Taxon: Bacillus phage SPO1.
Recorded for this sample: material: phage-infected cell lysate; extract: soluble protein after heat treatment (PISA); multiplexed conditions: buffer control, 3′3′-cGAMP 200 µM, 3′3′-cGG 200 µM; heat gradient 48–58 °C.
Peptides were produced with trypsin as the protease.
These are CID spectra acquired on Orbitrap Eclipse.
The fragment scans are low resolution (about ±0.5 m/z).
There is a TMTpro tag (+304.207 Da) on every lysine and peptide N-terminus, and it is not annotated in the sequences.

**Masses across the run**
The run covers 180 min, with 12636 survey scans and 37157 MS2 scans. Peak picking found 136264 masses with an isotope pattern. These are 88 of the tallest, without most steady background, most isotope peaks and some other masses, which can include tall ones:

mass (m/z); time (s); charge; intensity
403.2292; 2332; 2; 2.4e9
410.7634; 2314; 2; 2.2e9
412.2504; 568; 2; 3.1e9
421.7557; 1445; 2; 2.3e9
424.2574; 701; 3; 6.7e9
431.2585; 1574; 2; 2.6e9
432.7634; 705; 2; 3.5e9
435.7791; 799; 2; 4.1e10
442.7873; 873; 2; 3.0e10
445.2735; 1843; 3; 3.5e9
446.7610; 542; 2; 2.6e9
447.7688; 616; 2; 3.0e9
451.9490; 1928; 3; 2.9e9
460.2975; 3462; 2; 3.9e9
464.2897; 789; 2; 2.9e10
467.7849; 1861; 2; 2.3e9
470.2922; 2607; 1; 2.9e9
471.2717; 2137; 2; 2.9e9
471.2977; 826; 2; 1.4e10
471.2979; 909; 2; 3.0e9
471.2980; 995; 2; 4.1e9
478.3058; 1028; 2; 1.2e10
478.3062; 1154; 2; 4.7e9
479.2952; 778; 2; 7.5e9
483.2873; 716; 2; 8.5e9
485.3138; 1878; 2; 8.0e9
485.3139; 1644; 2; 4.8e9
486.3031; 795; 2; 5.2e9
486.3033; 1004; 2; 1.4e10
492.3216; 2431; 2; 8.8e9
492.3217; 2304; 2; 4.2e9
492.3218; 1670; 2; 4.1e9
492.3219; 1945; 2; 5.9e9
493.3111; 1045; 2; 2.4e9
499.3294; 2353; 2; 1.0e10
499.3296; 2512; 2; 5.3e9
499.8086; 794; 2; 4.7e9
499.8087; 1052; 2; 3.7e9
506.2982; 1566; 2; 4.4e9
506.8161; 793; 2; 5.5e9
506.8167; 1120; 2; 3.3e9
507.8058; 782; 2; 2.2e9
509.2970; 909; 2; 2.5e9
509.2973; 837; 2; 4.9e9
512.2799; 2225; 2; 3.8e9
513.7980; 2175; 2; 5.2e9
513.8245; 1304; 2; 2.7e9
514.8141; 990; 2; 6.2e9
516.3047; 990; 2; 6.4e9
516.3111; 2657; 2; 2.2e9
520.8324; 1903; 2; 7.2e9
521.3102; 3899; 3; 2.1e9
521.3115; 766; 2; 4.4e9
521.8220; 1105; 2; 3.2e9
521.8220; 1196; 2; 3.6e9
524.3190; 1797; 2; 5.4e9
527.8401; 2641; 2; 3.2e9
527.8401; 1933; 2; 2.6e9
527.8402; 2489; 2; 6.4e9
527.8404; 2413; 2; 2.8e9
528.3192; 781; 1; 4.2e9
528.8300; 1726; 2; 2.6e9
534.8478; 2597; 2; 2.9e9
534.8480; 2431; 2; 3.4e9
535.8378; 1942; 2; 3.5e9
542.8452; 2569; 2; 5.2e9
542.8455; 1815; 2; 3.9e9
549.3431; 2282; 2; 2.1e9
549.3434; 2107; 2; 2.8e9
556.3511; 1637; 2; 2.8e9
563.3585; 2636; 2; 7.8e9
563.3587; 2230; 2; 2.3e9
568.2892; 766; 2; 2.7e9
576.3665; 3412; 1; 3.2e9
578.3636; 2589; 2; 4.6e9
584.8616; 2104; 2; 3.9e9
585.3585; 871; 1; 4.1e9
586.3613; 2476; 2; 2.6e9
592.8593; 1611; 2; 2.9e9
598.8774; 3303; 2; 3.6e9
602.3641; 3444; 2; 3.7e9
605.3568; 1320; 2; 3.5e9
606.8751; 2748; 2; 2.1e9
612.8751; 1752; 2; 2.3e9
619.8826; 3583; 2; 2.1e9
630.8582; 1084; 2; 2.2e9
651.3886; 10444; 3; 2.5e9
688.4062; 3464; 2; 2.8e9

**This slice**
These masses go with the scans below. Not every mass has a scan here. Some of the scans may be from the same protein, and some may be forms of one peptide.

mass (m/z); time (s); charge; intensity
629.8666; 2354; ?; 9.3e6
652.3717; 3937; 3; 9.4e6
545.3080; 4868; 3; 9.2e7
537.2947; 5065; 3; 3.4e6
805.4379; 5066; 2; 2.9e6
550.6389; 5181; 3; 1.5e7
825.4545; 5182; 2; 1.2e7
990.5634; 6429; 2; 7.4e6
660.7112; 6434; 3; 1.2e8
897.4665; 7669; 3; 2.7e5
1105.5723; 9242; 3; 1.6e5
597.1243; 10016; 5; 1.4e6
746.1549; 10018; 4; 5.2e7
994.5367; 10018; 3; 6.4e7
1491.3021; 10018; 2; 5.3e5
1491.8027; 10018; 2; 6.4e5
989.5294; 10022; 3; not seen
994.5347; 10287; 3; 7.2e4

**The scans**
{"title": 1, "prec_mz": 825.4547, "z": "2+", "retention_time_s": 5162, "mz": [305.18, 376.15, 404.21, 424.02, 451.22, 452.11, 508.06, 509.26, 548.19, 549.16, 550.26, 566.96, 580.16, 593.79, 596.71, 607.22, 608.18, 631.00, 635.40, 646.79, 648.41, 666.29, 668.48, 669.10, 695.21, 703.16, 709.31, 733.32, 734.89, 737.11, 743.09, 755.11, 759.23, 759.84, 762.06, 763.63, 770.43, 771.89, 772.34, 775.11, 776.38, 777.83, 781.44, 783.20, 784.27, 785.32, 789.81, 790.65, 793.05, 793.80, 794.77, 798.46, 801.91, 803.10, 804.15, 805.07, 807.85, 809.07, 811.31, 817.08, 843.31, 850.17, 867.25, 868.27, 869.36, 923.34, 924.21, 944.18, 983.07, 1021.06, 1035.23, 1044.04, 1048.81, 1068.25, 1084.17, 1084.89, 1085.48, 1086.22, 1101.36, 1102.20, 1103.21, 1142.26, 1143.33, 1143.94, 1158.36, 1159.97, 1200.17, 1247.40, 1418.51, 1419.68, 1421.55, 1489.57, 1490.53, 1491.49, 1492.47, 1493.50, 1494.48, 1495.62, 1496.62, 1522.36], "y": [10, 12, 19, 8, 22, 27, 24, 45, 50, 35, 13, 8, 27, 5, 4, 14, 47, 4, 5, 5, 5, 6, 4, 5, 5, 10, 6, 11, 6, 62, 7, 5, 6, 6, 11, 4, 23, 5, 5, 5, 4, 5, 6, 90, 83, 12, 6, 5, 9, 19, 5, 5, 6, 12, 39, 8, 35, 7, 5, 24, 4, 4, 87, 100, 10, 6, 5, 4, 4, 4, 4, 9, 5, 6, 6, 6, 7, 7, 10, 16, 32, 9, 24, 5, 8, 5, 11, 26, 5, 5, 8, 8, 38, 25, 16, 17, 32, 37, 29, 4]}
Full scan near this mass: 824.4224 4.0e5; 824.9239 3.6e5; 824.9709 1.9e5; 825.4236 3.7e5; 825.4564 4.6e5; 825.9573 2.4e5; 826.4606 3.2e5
What each peak is: [(451.22, "y1"), (508.06, "y2"), (607.22, "y3"), (770.43, "y4"), (867.25, "y5"), (404.21, "b1"), (566.96, "b2"), (783.20, "b4"), (1142.26, "b7"), (376.15, "a1")]
Ranking:
#1 VM(+31.99)TDPYVGK [0.90]

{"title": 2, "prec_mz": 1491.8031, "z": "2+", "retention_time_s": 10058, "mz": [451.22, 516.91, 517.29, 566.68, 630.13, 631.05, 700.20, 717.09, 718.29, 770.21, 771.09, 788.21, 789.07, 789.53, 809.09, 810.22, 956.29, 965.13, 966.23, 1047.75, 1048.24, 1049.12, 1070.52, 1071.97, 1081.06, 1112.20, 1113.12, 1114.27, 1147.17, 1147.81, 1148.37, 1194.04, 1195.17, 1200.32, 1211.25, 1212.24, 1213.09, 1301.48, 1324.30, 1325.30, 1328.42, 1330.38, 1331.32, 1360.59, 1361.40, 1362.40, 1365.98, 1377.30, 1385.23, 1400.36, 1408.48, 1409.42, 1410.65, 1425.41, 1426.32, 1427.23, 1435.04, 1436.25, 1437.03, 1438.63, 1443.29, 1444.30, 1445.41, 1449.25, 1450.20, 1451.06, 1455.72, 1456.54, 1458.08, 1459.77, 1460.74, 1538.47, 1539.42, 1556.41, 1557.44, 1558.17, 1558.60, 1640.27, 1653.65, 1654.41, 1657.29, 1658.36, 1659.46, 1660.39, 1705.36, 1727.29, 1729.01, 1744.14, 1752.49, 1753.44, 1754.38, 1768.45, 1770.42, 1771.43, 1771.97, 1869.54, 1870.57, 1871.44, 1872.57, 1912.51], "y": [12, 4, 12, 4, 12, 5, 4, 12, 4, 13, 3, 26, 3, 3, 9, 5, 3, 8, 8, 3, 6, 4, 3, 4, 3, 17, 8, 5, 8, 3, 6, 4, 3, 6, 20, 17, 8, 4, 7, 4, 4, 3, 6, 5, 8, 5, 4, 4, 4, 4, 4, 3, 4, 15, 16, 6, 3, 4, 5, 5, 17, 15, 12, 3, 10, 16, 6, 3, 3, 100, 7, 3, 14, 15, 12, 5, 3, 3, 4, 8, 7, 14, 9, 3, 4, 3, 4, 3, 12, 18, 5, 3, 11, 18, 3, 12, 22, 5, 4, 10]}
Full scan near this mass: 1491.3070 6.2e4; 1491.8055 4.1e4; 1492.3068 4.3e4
What each peak is: [(451.22, "y1"), (809.09, "y4"), (965.13, "y6"), (1112.20, "y7"), (1211.25, "y8"), (1324.30, "y9"), (1425.41, "y10"), (1653.65, "y12"), (517.29, "b2"), (630.13, "b3"), (717.09, "b4"), (788.21, "b5"), (956.29, "b7"), (1070.52, "b8"), (1328.42, "b10"), (1443.29, "b11"), (1556.41, "b12"), (1408.48, "y10-17"), (770.21, "b5-18"), (1426.32, "b11-17"), (1539.42, "b12-17"), (1752.49, "b14-18"), (631.05, "b3 M+1"), (771.09, "b5-18 M+1"), (789.07, "b5 M+1"), (810.22, "y4 M+1"), (1113.12, "y7 M+1"), (1212.24, "y8 M+1"), (1325.30, "y9 M+1"), (1409.42, "y10-17 M+1"), (1427.23, "b11-17 M+1"), (1444.30, "b11 M+1"), (1557.44, "b12 M+1")]
Ranking:
#1 VIISAPANEEDITIVM(+15.99)GVNEDK picked at isotope +1 [0.95]

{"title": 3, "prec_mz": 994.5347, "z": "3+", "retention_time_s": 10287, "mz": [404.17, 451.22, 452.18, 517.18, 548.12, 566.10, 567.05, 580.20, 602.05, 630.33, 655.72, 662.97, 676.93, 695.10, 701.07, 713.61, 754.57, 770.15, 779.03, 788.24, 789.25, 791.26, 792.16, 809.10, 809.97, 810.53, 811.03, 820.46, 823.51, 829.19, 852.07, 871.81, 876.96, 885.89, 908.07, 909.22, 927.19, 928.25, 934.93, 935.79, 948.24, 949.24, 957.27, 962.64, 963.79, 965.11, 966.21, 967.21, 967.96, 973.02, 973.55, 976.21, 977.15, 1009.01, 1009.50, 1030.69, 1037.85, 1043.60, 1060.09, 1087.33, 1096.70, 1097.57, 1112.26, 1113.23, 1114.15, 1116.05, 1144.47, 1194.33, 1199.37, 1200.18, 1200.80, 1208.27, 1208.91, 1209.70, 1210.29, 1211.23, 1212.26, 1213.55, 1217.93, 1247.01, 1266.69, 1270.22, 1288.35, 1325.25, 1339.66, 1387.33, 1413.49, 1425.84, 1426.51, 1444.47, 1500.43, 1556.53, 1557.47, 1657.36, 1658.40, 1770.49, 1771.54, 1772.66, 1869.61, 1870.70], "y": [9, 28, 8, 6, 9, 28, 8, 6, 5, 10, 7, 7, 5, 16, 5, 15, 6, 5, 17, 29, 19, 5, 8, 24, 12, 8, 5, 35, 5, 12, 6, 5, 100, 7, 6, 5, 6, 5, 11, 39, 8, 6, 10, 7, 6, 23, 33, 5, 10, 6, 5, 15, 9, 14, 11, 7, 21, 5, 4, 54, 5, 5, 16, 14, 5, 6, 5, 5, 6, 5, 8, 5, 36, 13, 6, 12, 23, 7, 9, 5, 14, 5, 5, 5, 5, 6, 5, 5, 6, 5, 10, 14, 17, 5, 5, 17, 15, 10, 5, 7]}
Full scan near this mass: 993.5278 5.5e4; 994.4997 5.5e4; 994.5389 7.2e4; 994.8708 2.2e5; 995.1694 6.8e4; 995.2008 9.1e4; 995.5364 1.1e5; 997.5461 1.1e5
What each peak is: [(451.22, "y1"), (566.10, "y2"), (695.10, "y3"), (809.10, "y4"), (965.11, "y6"), (1112.26, "y7"), (1211.23, "y8"), (404.17, "b1"), (517.18, "b2"), (630.33, "b3"), (788.24, "b5"), (1556.53, "b12"), (779.03, "b12^2"), (829.19, "b13^2"), (1770.49, "b14"), (885.89, "b14^2"), (935.79, "b15^2"), (1009.01, "b16^2"), (1037.85, "b17^2"), (1087.33, "b18^2"), (1208.91, "b20^2"), (548.12, "y2-18"), (792.16, "y4-17"), (1194.33, "y8-17"), (1426.51, "b11-17"), (820.46, "b13-18^2"), (876.96, "b14-18^2"), (452.18, "y1 M+1"), (567.05, "y2 M+1"), (809.97, "y4 M+1"), (1113.23, "y7 M+1"), (1771.54, "b14 M+1")]
Ranking:
#1 VIISAPANEEDITIVM(+15.99)GVNEDK [0.99]

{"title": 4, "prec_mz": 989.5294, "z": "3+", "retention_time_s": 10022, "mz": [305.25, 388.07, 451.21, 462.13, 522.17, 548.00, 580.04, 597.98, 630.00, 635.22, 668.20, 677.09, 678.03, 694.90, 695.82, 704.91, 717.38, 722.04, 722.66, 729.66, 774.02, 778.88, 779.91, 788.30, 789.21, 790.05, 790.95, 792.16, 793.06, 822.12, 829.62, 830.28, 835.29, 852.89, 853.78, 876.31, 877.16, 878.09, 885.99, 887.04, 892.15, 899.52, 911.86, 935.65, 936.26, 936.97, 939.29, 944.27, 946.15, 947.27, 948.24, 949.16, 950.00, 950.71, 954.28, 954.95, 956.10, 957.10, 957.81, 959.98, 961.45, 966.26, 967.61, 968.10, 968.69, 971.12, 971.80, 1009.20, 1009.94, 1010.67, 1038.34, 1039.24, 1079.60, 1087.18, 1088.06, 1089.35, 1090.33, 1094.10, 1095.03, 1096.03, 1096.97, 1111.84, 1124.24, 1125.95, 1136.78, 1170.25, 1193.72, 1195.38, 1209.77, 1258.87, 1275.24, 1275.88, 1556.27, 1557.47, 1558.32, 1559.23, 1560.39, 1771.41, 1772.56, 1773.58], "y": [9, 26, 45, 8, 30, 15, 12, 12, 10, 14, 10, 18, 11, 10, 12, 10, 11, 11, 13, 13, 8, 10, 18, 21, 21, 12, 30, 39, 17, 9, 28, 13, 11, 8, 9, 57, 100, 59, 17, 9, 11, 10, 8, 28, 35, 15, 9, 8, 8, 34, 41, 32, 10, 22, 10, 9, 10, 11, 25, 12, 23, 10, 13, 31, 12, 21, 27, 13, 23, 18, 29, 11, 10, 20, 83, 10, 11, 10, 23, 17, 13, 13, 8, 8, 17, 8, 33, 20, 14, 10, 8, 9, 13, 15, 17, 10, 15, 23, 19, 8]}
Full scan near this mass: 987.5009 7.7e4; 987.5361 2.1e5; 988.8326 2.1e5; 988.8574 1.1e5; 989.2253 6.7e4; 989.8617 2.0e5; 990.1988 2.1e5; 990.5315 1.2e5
What each peak is: [(451.21, "y1"), (1090.33, "y17^2"), (1125.95, "y18^2"), (717.38, "b4"), (722.66, "b11^2"), (778.88, "b12^2"), (829.62, "b13^2"), (885.99, "b14^2"), (935.65, "b15^2"), (1136.78, "b19^2"), (1258.87, "b21^2"), (877.16, "b14-18^2")]
Ranking:
#1 VIISAPANEEDITIVMGVN(+0.98)EDK [0.50]
#2 VIISAPAN(+0.98)EEDITIVMGVNEDK [0.25]

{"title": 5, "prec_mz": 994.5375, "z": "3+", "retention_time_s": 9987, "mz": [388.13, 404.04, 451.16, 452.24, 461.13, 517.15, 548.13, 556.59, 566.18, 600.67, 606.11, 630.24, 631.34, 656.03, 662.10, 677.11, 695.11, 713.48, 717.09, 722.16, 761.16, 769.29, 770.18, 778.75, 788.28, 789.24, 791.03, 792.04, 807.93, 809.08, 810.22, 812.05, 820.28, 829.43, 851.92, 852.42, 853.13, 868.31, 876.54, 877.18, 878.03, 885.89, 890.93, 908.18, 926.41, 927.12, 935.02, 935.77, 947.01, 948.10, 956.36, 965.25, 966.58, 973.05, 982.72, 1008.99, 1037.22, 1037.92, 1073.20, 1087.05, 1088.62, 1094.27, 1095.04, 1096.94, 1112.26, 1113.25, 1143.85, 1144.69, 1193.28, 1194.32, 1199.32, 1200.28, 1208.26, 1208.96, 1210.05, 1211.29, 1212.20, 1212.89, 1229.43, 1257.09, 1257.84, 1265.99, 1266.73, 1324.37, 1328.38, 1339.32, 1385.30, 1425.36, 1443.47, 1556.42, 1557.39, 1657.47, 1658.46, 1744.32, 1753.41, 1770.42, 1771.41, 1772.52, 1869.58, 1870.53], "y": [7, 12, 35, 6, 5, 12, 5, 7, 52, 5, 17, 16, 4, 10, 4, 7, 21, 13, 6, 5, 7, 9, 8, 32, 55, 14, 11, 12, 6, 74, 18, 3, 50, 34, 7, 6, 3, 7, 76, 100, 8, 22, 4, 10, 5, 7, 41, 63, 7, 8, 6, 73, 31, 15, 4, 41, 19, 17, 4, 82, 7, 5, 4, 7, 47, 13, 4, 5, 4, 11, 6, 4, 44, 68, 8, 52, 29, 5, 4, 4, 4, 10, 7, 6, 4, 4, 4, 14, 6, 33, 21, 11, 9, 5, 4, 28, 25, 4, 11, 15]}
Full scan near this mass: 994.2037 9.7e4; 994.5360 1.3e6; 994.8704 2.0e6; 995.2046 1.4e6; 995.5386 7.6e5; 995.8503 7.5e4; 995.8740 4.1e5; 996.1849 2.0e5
The same precursor as scan 3, but 5 min earlier. Shared peaks include that scan's b20^2, y1, y2, y3, y4, y6, y7 and y8.
What each peak is: [(451.16, "y1"), (566.18, "y2"), (695.11, "y3"), (809.08, "y4"), (908.18, "y5"), (965.25, "y6"), (1112.26, "y7"), (556.59, "y7^2"), (1211.29, "y8"), (606.11, "y8^2"), (1324.37, "y9"), (1425.36, "y10"), (404.04, "b1"), (517.15, "b2"), (630.24, "b3"), (717.09, "b4"), (788.28, "b5"), (1328.38, "b10"), (1443.47, "b11"), (722.16, "b11^2"), (1556.42, "b12"), (778.75, "b12^2"), (1657.47, "b13"), (829.43, "b13^2"), (885.89, "b14^2"), (1869.58, "b15"), (935.77, "b15^2"), (1008.99, "b16^2"), (1037.22, "b17^2"), (1087.05, "b18^2"), (1143.85, "b19^2"), (1208.96, "b20^2"), (1265.99, "b21^2"), (548.13, "y2-18"), (677.11, "y3-18"), (791.03, "y4-18"), (792.04, "y4-17"), (1094.27, "y7-18"), (1193.28, "y8-18"), (1194.32, "y8-17"), (820.28, "b13-18^2"), (926.41, "b15-18^2"), (713.48, "y10^2 or b11-18^2"), (948.10, "y6-17 or y14-17^2"), (452.24, "y1 M+1"), (631.34, "b3 M+1"), (789.24, "b5 M+1"), (810.22, "y4 M+1"), (1113.25, "y7 M+1"), (1212.20, "y8 M+1"), (1557.39, "b12 M+1"), (1658.46, "b13 M+1"), (1870.53, "b15 M+1")]
Ranking:
#1 VIISAPANEEDITIVM(+15.99)GVNEDK [0.99]

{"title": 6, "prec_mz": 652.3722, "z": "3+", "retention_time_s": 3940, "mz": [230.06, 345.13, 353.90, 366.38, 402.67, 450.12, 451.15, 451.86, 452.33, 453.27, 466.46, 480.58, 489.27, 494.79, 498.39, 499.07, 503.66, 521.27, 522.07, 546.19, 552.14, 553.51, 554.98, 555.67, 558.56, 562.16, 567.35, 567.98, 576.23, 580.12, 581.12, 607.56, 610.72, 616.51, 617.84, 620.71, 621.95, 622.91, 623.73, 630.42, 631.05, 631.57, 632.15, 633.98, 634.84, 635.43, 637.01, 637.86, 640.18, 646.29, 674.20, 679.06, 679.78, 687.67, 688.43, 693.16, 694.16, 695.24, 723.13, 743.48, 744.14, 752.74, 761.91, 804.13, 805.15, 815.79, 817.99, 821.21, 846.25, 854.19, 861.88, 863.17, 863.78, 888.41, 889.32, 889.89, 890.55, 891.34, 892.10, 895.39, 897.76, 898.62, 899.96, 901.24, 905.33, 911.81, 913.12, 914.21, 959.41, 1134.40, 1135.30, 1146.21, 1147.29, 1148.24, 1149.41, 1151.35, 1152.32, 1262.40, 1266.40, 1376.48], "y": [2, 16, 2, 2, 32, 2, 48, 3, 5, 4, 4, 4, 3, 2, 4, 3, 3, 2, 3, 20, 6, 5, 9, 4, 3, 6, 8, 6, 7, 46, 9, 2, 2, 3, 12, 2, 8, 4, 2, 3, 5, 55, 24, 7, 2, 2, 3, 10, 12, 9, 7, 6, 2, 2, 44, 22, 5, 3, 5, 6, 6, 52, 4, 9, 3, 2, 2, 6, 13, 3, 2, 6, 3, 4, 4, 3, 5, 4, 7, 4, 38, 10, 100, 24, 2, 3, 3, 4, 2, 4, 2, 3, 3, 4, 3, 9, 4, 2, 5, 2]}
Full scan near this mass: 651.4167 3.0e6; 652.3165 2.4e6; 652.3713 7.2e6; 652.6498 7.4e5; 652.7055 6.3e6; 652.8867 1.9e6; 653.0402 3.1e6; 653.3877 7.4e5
What each peak is: [(451.15, "y1"), (580.12, "y2"), (693.16, "y3"), (821.21, "y4"), (1151.35, "y7"), (576.23, "y7^2"), (1266.40, "y8"), (345.13, "b3^2"), (804.13, "b4"), (402.67, "b4^2"), (905.33, "b5"), (503.66, "b6^2"), (1134.40, "b7"), (1262.40, "b8"), (631.57, "b8^2"), (688.43, "b9^2"), (752.74, "b10^2"), (546.19, "a2"), (646.29, "parent-18^3"), (581.12, "y2 M+1"), (694.16, "y3 M+1"), (805.15, "b4 M+1"), (1135.30, "b7 M+1"), (1152.32, "y7 M+1")]
Ranking:
#1 RLDDTTQQIEK [0.99]

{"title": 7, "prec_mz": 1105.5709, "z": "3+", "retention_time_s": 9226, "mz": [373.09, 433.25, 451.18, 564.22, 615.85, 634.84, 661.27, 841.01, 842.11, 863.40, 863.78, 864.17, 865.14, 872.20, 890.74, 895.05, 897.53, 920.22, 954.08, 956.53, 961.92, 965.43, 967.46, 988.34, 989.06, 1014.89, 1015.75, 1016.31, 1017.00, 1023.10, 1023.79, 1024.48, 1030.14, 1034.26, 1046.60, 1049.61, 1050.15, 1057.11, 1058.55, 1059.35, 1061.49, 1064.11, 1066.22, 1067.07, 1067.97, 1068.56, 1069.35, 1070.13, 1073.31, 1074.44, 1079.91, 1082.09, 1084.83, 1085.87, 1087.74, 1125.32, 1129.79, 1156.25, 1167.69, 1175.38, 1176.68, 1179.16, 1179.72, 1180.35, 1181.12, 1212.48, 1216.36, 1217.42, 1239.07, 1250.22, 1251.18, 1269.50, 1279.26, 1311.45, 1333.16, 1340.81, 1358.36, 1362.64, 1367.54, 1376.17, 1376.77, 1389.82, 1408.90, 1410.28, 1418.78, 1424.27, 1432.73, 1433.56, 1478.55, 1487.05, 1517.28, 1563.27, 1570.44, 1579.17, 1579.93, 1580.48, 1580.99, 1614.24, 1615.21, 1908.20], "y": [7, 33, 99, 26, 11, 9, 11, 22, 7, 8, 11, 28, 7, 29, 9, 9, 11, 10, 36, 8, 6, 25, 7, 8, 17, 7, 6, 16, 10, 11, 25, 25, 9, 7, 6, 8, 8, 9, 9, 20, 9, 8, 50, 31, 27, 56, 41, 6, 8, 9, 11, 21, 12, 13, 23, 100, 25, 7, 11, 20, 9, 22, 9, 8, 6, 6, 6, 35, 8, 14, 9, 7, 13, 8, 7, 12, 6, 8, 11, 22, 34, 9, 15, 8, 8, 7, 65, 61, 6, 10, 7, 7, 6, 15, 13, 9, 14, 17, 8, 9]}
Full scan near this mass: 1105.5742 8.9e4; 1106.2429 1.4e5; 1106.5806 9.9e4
What each peak is: [(451.18, "y1"), (564.22, "y2"), (864.17, "y5"), (965.43, "y6"), (1066.22, "y7"), (1179.72, "y8"), (661.27, "y10^2"), (872.20, "b12^2"), (954.08, "b13^2"), (1068.56, "b16^2"), (1125.32, "b17^2"), (1175.38, "b18^2"), (1340.81, "b21^2"), (1376.17, "b22^2"), (1432.73, "b23^2"), (863.40, "b12-18^2"), (988.34, "b14-18^2"), (1023.79, "b15-18^2"), (1059.35, "b16-18^2"), (433.25, "b1 or y1-18"), (865.14, "y5 M+1"), (1067.07, "y7 M+1")]
Ranking:
#1 QPDPVLQQM(+15.99)EQEYSAAITTNDALK [0.99]

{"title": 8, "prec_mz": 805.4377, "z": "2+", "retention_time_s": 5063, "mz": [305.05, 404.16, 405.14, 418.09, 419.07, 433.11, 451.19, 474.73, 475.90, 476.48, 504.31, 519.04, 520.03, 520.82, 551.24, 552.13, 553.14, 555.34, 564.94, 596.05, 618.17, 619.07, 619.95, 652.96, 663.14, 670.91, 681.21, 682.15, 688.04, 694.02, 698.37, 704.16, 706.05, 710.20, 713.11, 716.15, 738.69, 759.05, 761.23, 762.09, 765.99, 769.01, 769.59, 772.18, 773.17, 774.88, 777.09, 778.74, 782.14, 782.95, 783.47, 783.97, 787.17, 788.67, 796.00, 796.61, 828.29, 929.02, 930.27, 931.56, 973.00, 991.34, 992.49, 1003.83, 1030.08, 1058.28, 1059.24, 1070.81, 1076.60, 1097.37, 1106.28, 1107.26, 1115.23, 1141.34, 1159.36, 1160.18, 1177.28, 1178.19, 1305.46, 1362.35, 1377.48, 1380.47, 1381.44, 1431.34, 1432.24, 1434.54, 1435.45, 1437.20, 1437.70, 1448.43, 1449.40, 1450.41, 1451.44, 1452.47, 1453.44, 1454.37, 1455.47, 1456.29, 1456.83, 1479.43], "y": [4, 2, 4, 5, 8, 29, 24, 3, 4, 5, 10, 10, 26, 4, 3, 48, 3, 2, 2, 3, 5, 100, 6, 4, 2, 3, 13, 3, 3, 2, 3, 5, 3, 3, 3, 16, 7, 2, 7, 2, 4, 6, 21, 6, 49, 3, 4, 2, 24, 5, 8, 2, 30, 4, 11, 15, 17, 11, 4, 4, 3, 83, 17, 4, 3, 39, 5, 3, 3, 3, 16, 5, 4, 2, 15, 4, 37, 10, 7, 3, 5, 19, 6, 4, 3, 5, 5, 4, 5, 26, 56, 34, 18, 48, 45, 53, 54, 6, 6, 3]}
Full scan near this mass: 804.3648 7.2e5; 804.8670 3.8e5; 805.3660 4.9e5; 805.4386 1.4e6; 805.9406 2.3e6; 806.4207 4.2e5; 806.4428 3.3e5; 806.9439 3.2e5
What each peak is: [(451.19, "y1"), (552.13, "y2"), (681.21, "y3"), (828.29, "y4"), (991.34, "y5"), (1106.28, "y6"), (1177.28, "y7"), (433.11, "b1"), (504.31, "b2"), (619.07, "b3"), (782.14, "b4"), (929.02, "b5"), (1058.28, "b6"), (1159.36, "b7"), (663.14, "y3-18"), (1141.34, "b7-18"), (405.14, "a1"), (796.00, "parent-18^2"), (553.14, "y2 M+1"), (619.95, "b3 M+1"), (682.15, "y3 M+1"), (782.95, "b4 M+1"), (992.49, "y5 M+1"), (1059.24, "b6 M+1"), (1107.26, "y6 M+1"), (1160.18, "b7 M+1"), (1178.19, "y7 M+1")]
Ranking:
#1 QADYFETK [0.99]

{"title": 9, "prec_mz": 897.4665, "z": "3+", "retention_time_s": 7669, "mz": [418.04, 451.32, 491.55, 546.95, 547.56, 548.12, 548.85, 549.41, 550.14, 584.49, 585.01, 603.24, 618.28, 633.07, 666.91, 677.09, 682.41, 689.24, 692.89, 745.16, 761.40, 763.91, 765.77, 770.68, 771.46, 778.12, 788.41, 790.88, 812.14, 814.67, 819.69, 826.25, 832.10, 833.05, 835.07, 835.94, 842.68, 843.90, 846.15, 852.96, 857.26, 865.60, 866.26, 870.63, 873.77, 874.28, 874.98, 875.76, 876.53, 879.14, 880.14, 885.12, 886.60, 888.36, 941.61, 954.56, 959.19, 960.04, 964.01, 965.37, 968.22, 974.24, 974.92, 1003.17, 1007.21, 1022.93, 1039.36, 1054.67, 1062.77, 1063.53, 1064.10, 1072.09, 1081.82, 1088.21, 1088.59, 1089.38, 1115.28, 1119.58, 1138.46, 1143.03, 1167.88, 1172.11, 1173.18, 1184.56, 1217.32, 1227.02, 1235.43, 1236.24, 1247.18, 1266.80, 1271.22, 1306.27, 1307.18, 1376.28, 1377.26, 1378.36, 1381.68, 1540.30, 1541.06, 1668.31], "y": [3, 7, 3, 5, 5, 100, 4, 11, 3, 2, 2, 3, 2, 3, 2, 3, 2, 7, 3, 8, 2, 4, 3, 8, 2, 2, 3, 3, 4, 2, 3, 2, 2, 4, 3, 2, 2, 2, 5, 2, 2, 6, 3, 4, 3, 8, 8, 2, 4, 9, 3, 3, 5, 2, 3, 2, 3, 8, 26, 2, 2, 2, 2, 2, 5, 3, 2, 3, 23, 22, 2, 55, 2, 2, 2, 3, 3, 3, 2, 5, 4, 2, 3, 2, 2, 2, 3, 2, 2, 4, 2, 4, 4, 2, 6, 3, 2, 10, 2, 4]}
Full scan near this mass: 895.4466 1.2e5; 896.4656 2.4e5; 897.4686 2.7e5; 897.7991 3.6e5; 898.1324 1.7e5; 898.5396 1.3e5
What each peak is: [(548.12, "y2"), (677.09, "y3"), (866.26, "y12^2"), (1022.93, "y15^2"), (418.04, "b1"), (745.16, "b4"), (846.15, "b5"), (1235.43, "b8"), (964.01, "b14^2"), (1072.09, "b16^2"), (1062.77, "b16-18^2"), (1236.24, "b8 M+1")]
Ranking:
#1 LNNVTLEM(+15.99)AAYQEESEPK [0.95]

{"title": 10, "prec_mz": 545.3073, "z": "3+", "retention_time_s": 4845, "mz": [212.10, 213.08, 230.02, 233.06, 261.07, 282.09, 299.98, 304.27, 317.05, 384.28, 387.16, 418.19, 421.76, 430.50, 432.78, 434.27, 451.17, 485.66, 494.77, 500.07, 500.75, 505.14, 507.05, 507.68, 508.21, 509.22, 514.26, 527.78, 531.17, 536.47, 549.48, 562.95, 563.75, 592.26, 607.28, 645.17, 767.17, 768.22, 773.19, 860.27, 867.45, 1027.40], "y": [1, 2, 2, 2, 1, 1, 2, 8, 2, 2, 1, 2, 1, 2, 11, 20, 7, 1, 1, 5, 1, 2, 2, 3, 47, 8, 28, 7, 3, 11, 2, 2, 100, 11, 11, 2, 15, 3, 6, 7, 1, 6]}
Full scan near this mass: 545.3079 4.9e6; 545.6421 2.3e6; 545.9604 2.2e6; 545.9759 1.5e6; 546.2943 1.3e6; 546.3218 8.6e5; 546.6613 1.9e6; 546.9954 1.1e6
Compared with scan 1, this peptide measures about 15.99 Da lighter. The peaks in common include scan 1's y1, y2, y3 and y5. Shifted by that mass: that scan's b4 to 767.17.
What each peak is: [(451.17, "y1"), (508.21, "y2"), (607.28, "y3"), (304.27, "y3^2"), (867.45, "y5"), (434.27, "y5^2"), (767.17, "b4"), (432.78, "b5^2"), (1027.40, "b6"), (514.26, "b6^2"), (563.75, "b7^2"), (592.26, "b8^2"), (509.22, "y2 M+1"), (768.22, "b4 M+1")]
Ranking:
#1 VM(+15.99)TDPYVGK [0.99]

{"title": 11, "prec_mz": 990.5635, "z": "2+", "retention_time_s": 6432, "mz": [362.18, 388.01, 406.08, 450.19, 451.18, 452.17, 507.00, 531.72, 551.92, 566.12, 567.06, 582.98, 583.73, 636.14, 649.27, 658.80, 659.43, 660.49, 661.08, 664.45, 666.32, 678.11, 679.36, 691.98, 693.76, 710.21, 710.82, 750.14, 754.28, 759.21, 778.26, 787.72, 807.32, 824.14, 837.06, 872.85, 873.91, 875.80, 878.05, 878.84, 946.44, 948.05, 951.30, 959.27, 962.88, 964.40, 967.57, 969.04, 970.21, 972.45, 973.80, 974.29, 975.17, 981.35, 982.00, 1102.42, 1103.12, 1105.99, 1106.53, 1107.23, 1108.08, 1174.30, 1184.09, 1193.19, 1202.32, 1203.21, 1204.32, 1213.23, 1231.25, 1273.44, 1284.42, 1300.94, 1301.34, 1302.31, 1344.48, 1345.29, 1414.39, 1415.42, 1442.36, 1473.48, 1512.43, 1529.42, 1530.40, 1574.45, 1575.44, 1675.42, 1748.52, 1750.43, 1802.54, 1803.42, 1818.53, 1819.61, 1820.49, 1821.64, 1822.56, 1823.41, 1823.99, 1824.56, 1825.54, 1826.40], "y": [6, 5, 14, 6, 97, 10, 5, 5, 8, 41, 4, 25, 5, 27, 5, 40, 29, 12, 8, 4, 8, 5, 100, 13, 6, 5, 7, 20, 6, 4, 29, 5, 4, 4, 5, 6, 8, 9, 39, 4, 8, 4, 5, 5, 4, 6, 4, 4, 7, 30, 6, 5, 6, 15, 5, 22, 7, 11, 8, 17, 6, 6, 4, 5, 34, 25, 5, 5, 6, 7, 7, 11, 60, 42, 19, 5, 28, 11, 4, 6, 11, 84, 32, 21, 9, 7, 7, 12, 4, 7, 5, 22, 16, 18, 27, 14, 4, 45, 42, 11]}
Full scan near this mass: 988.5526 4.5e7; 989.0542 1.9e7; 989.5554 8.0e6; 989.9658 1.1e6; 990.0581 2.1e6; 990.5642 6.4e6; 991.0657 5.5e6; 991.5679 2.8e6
What each peak is: [(451.18, "y1"), (566.12, "y2"), (679.36, "y3"), (778.26, "y4"), (1102.42, "y7"), (1344.48, "y9"), (1473.48, "y10"), (1574.45, "y11"), (787.72, "y11^2"), (406.08, "b1"), (507.00, "b2"), (636.14, "b3"), (750.14, "b4"), (878.05, "b5"), (1202.32, "b8"), (1301.34, "b9"), (1414.39, "b10"), (1529.42, "b11"), (661.08, "y3-18"), (974.29, "b6-18"), (975.17, "b6-17"), (1284.42, "b9-17"), (1512.43, "b11-17"), (1273.44, "a9"), (981.35, "parent-18^2"), (452.17, "y1 M+1"), (567.06, "y2 M+1"), (1203.21, "b8 M+1"), (1302.31, "b9 M+1"), (1345.29, "y9 M+1"), (1415.42, "b10 M+1"), (1530.40, "b11 M+1"), (1575.44, "y11 M+1")]
Ranking:
#1 TTENQNPLVLDK [0.99]

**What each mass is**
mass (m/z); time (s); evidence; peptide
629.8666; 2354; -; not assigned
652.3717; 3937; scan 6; RLDDTTQQIEK
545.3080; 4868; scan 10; VM(+15.99)TDPYVGK
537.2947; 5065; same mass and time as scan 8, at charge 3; QADYFETK
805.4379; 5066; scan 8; QADYFETK
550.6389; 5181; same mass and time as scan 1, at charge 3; VM(+31.99)TDPYVGK
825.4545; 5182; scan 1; VM(+31.99)TDPYVGK
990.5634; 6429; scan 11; TTENQNPLVLDK
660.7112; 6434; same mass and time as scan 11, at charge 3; TTENQNPLVLDK
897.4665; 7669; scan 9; LNNVTLEM(+15.99)AAYQEESEPK
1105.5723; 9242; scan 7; QPDPVLQQM(+15.99)EQEYSAAITTNDALK
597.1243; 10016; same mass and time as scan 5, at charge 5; VIISAPANEEDITIVM(+15.99)GVNEDK
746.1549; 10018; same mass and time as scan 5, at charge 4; VIISAPANEEDITIVM(+15.99)GVNEDK
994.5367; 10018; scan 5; VIISAPANEEDITIVM(+15.99)GVNEDK
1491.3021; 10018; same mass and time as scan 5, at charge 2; VIISAPANEEDITIVM(+15.99)GVNEDK
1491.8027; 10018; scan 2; VIISAPANEEDITIVM(+15.99)GVNEDK picked at isotope +1
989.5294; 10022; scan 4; VIISAPANEEDITIVMGVN(+0.98)EDK (only a guess)
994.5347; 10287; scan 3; VIISAPANEEDITIVM(+15.99)GVNEDK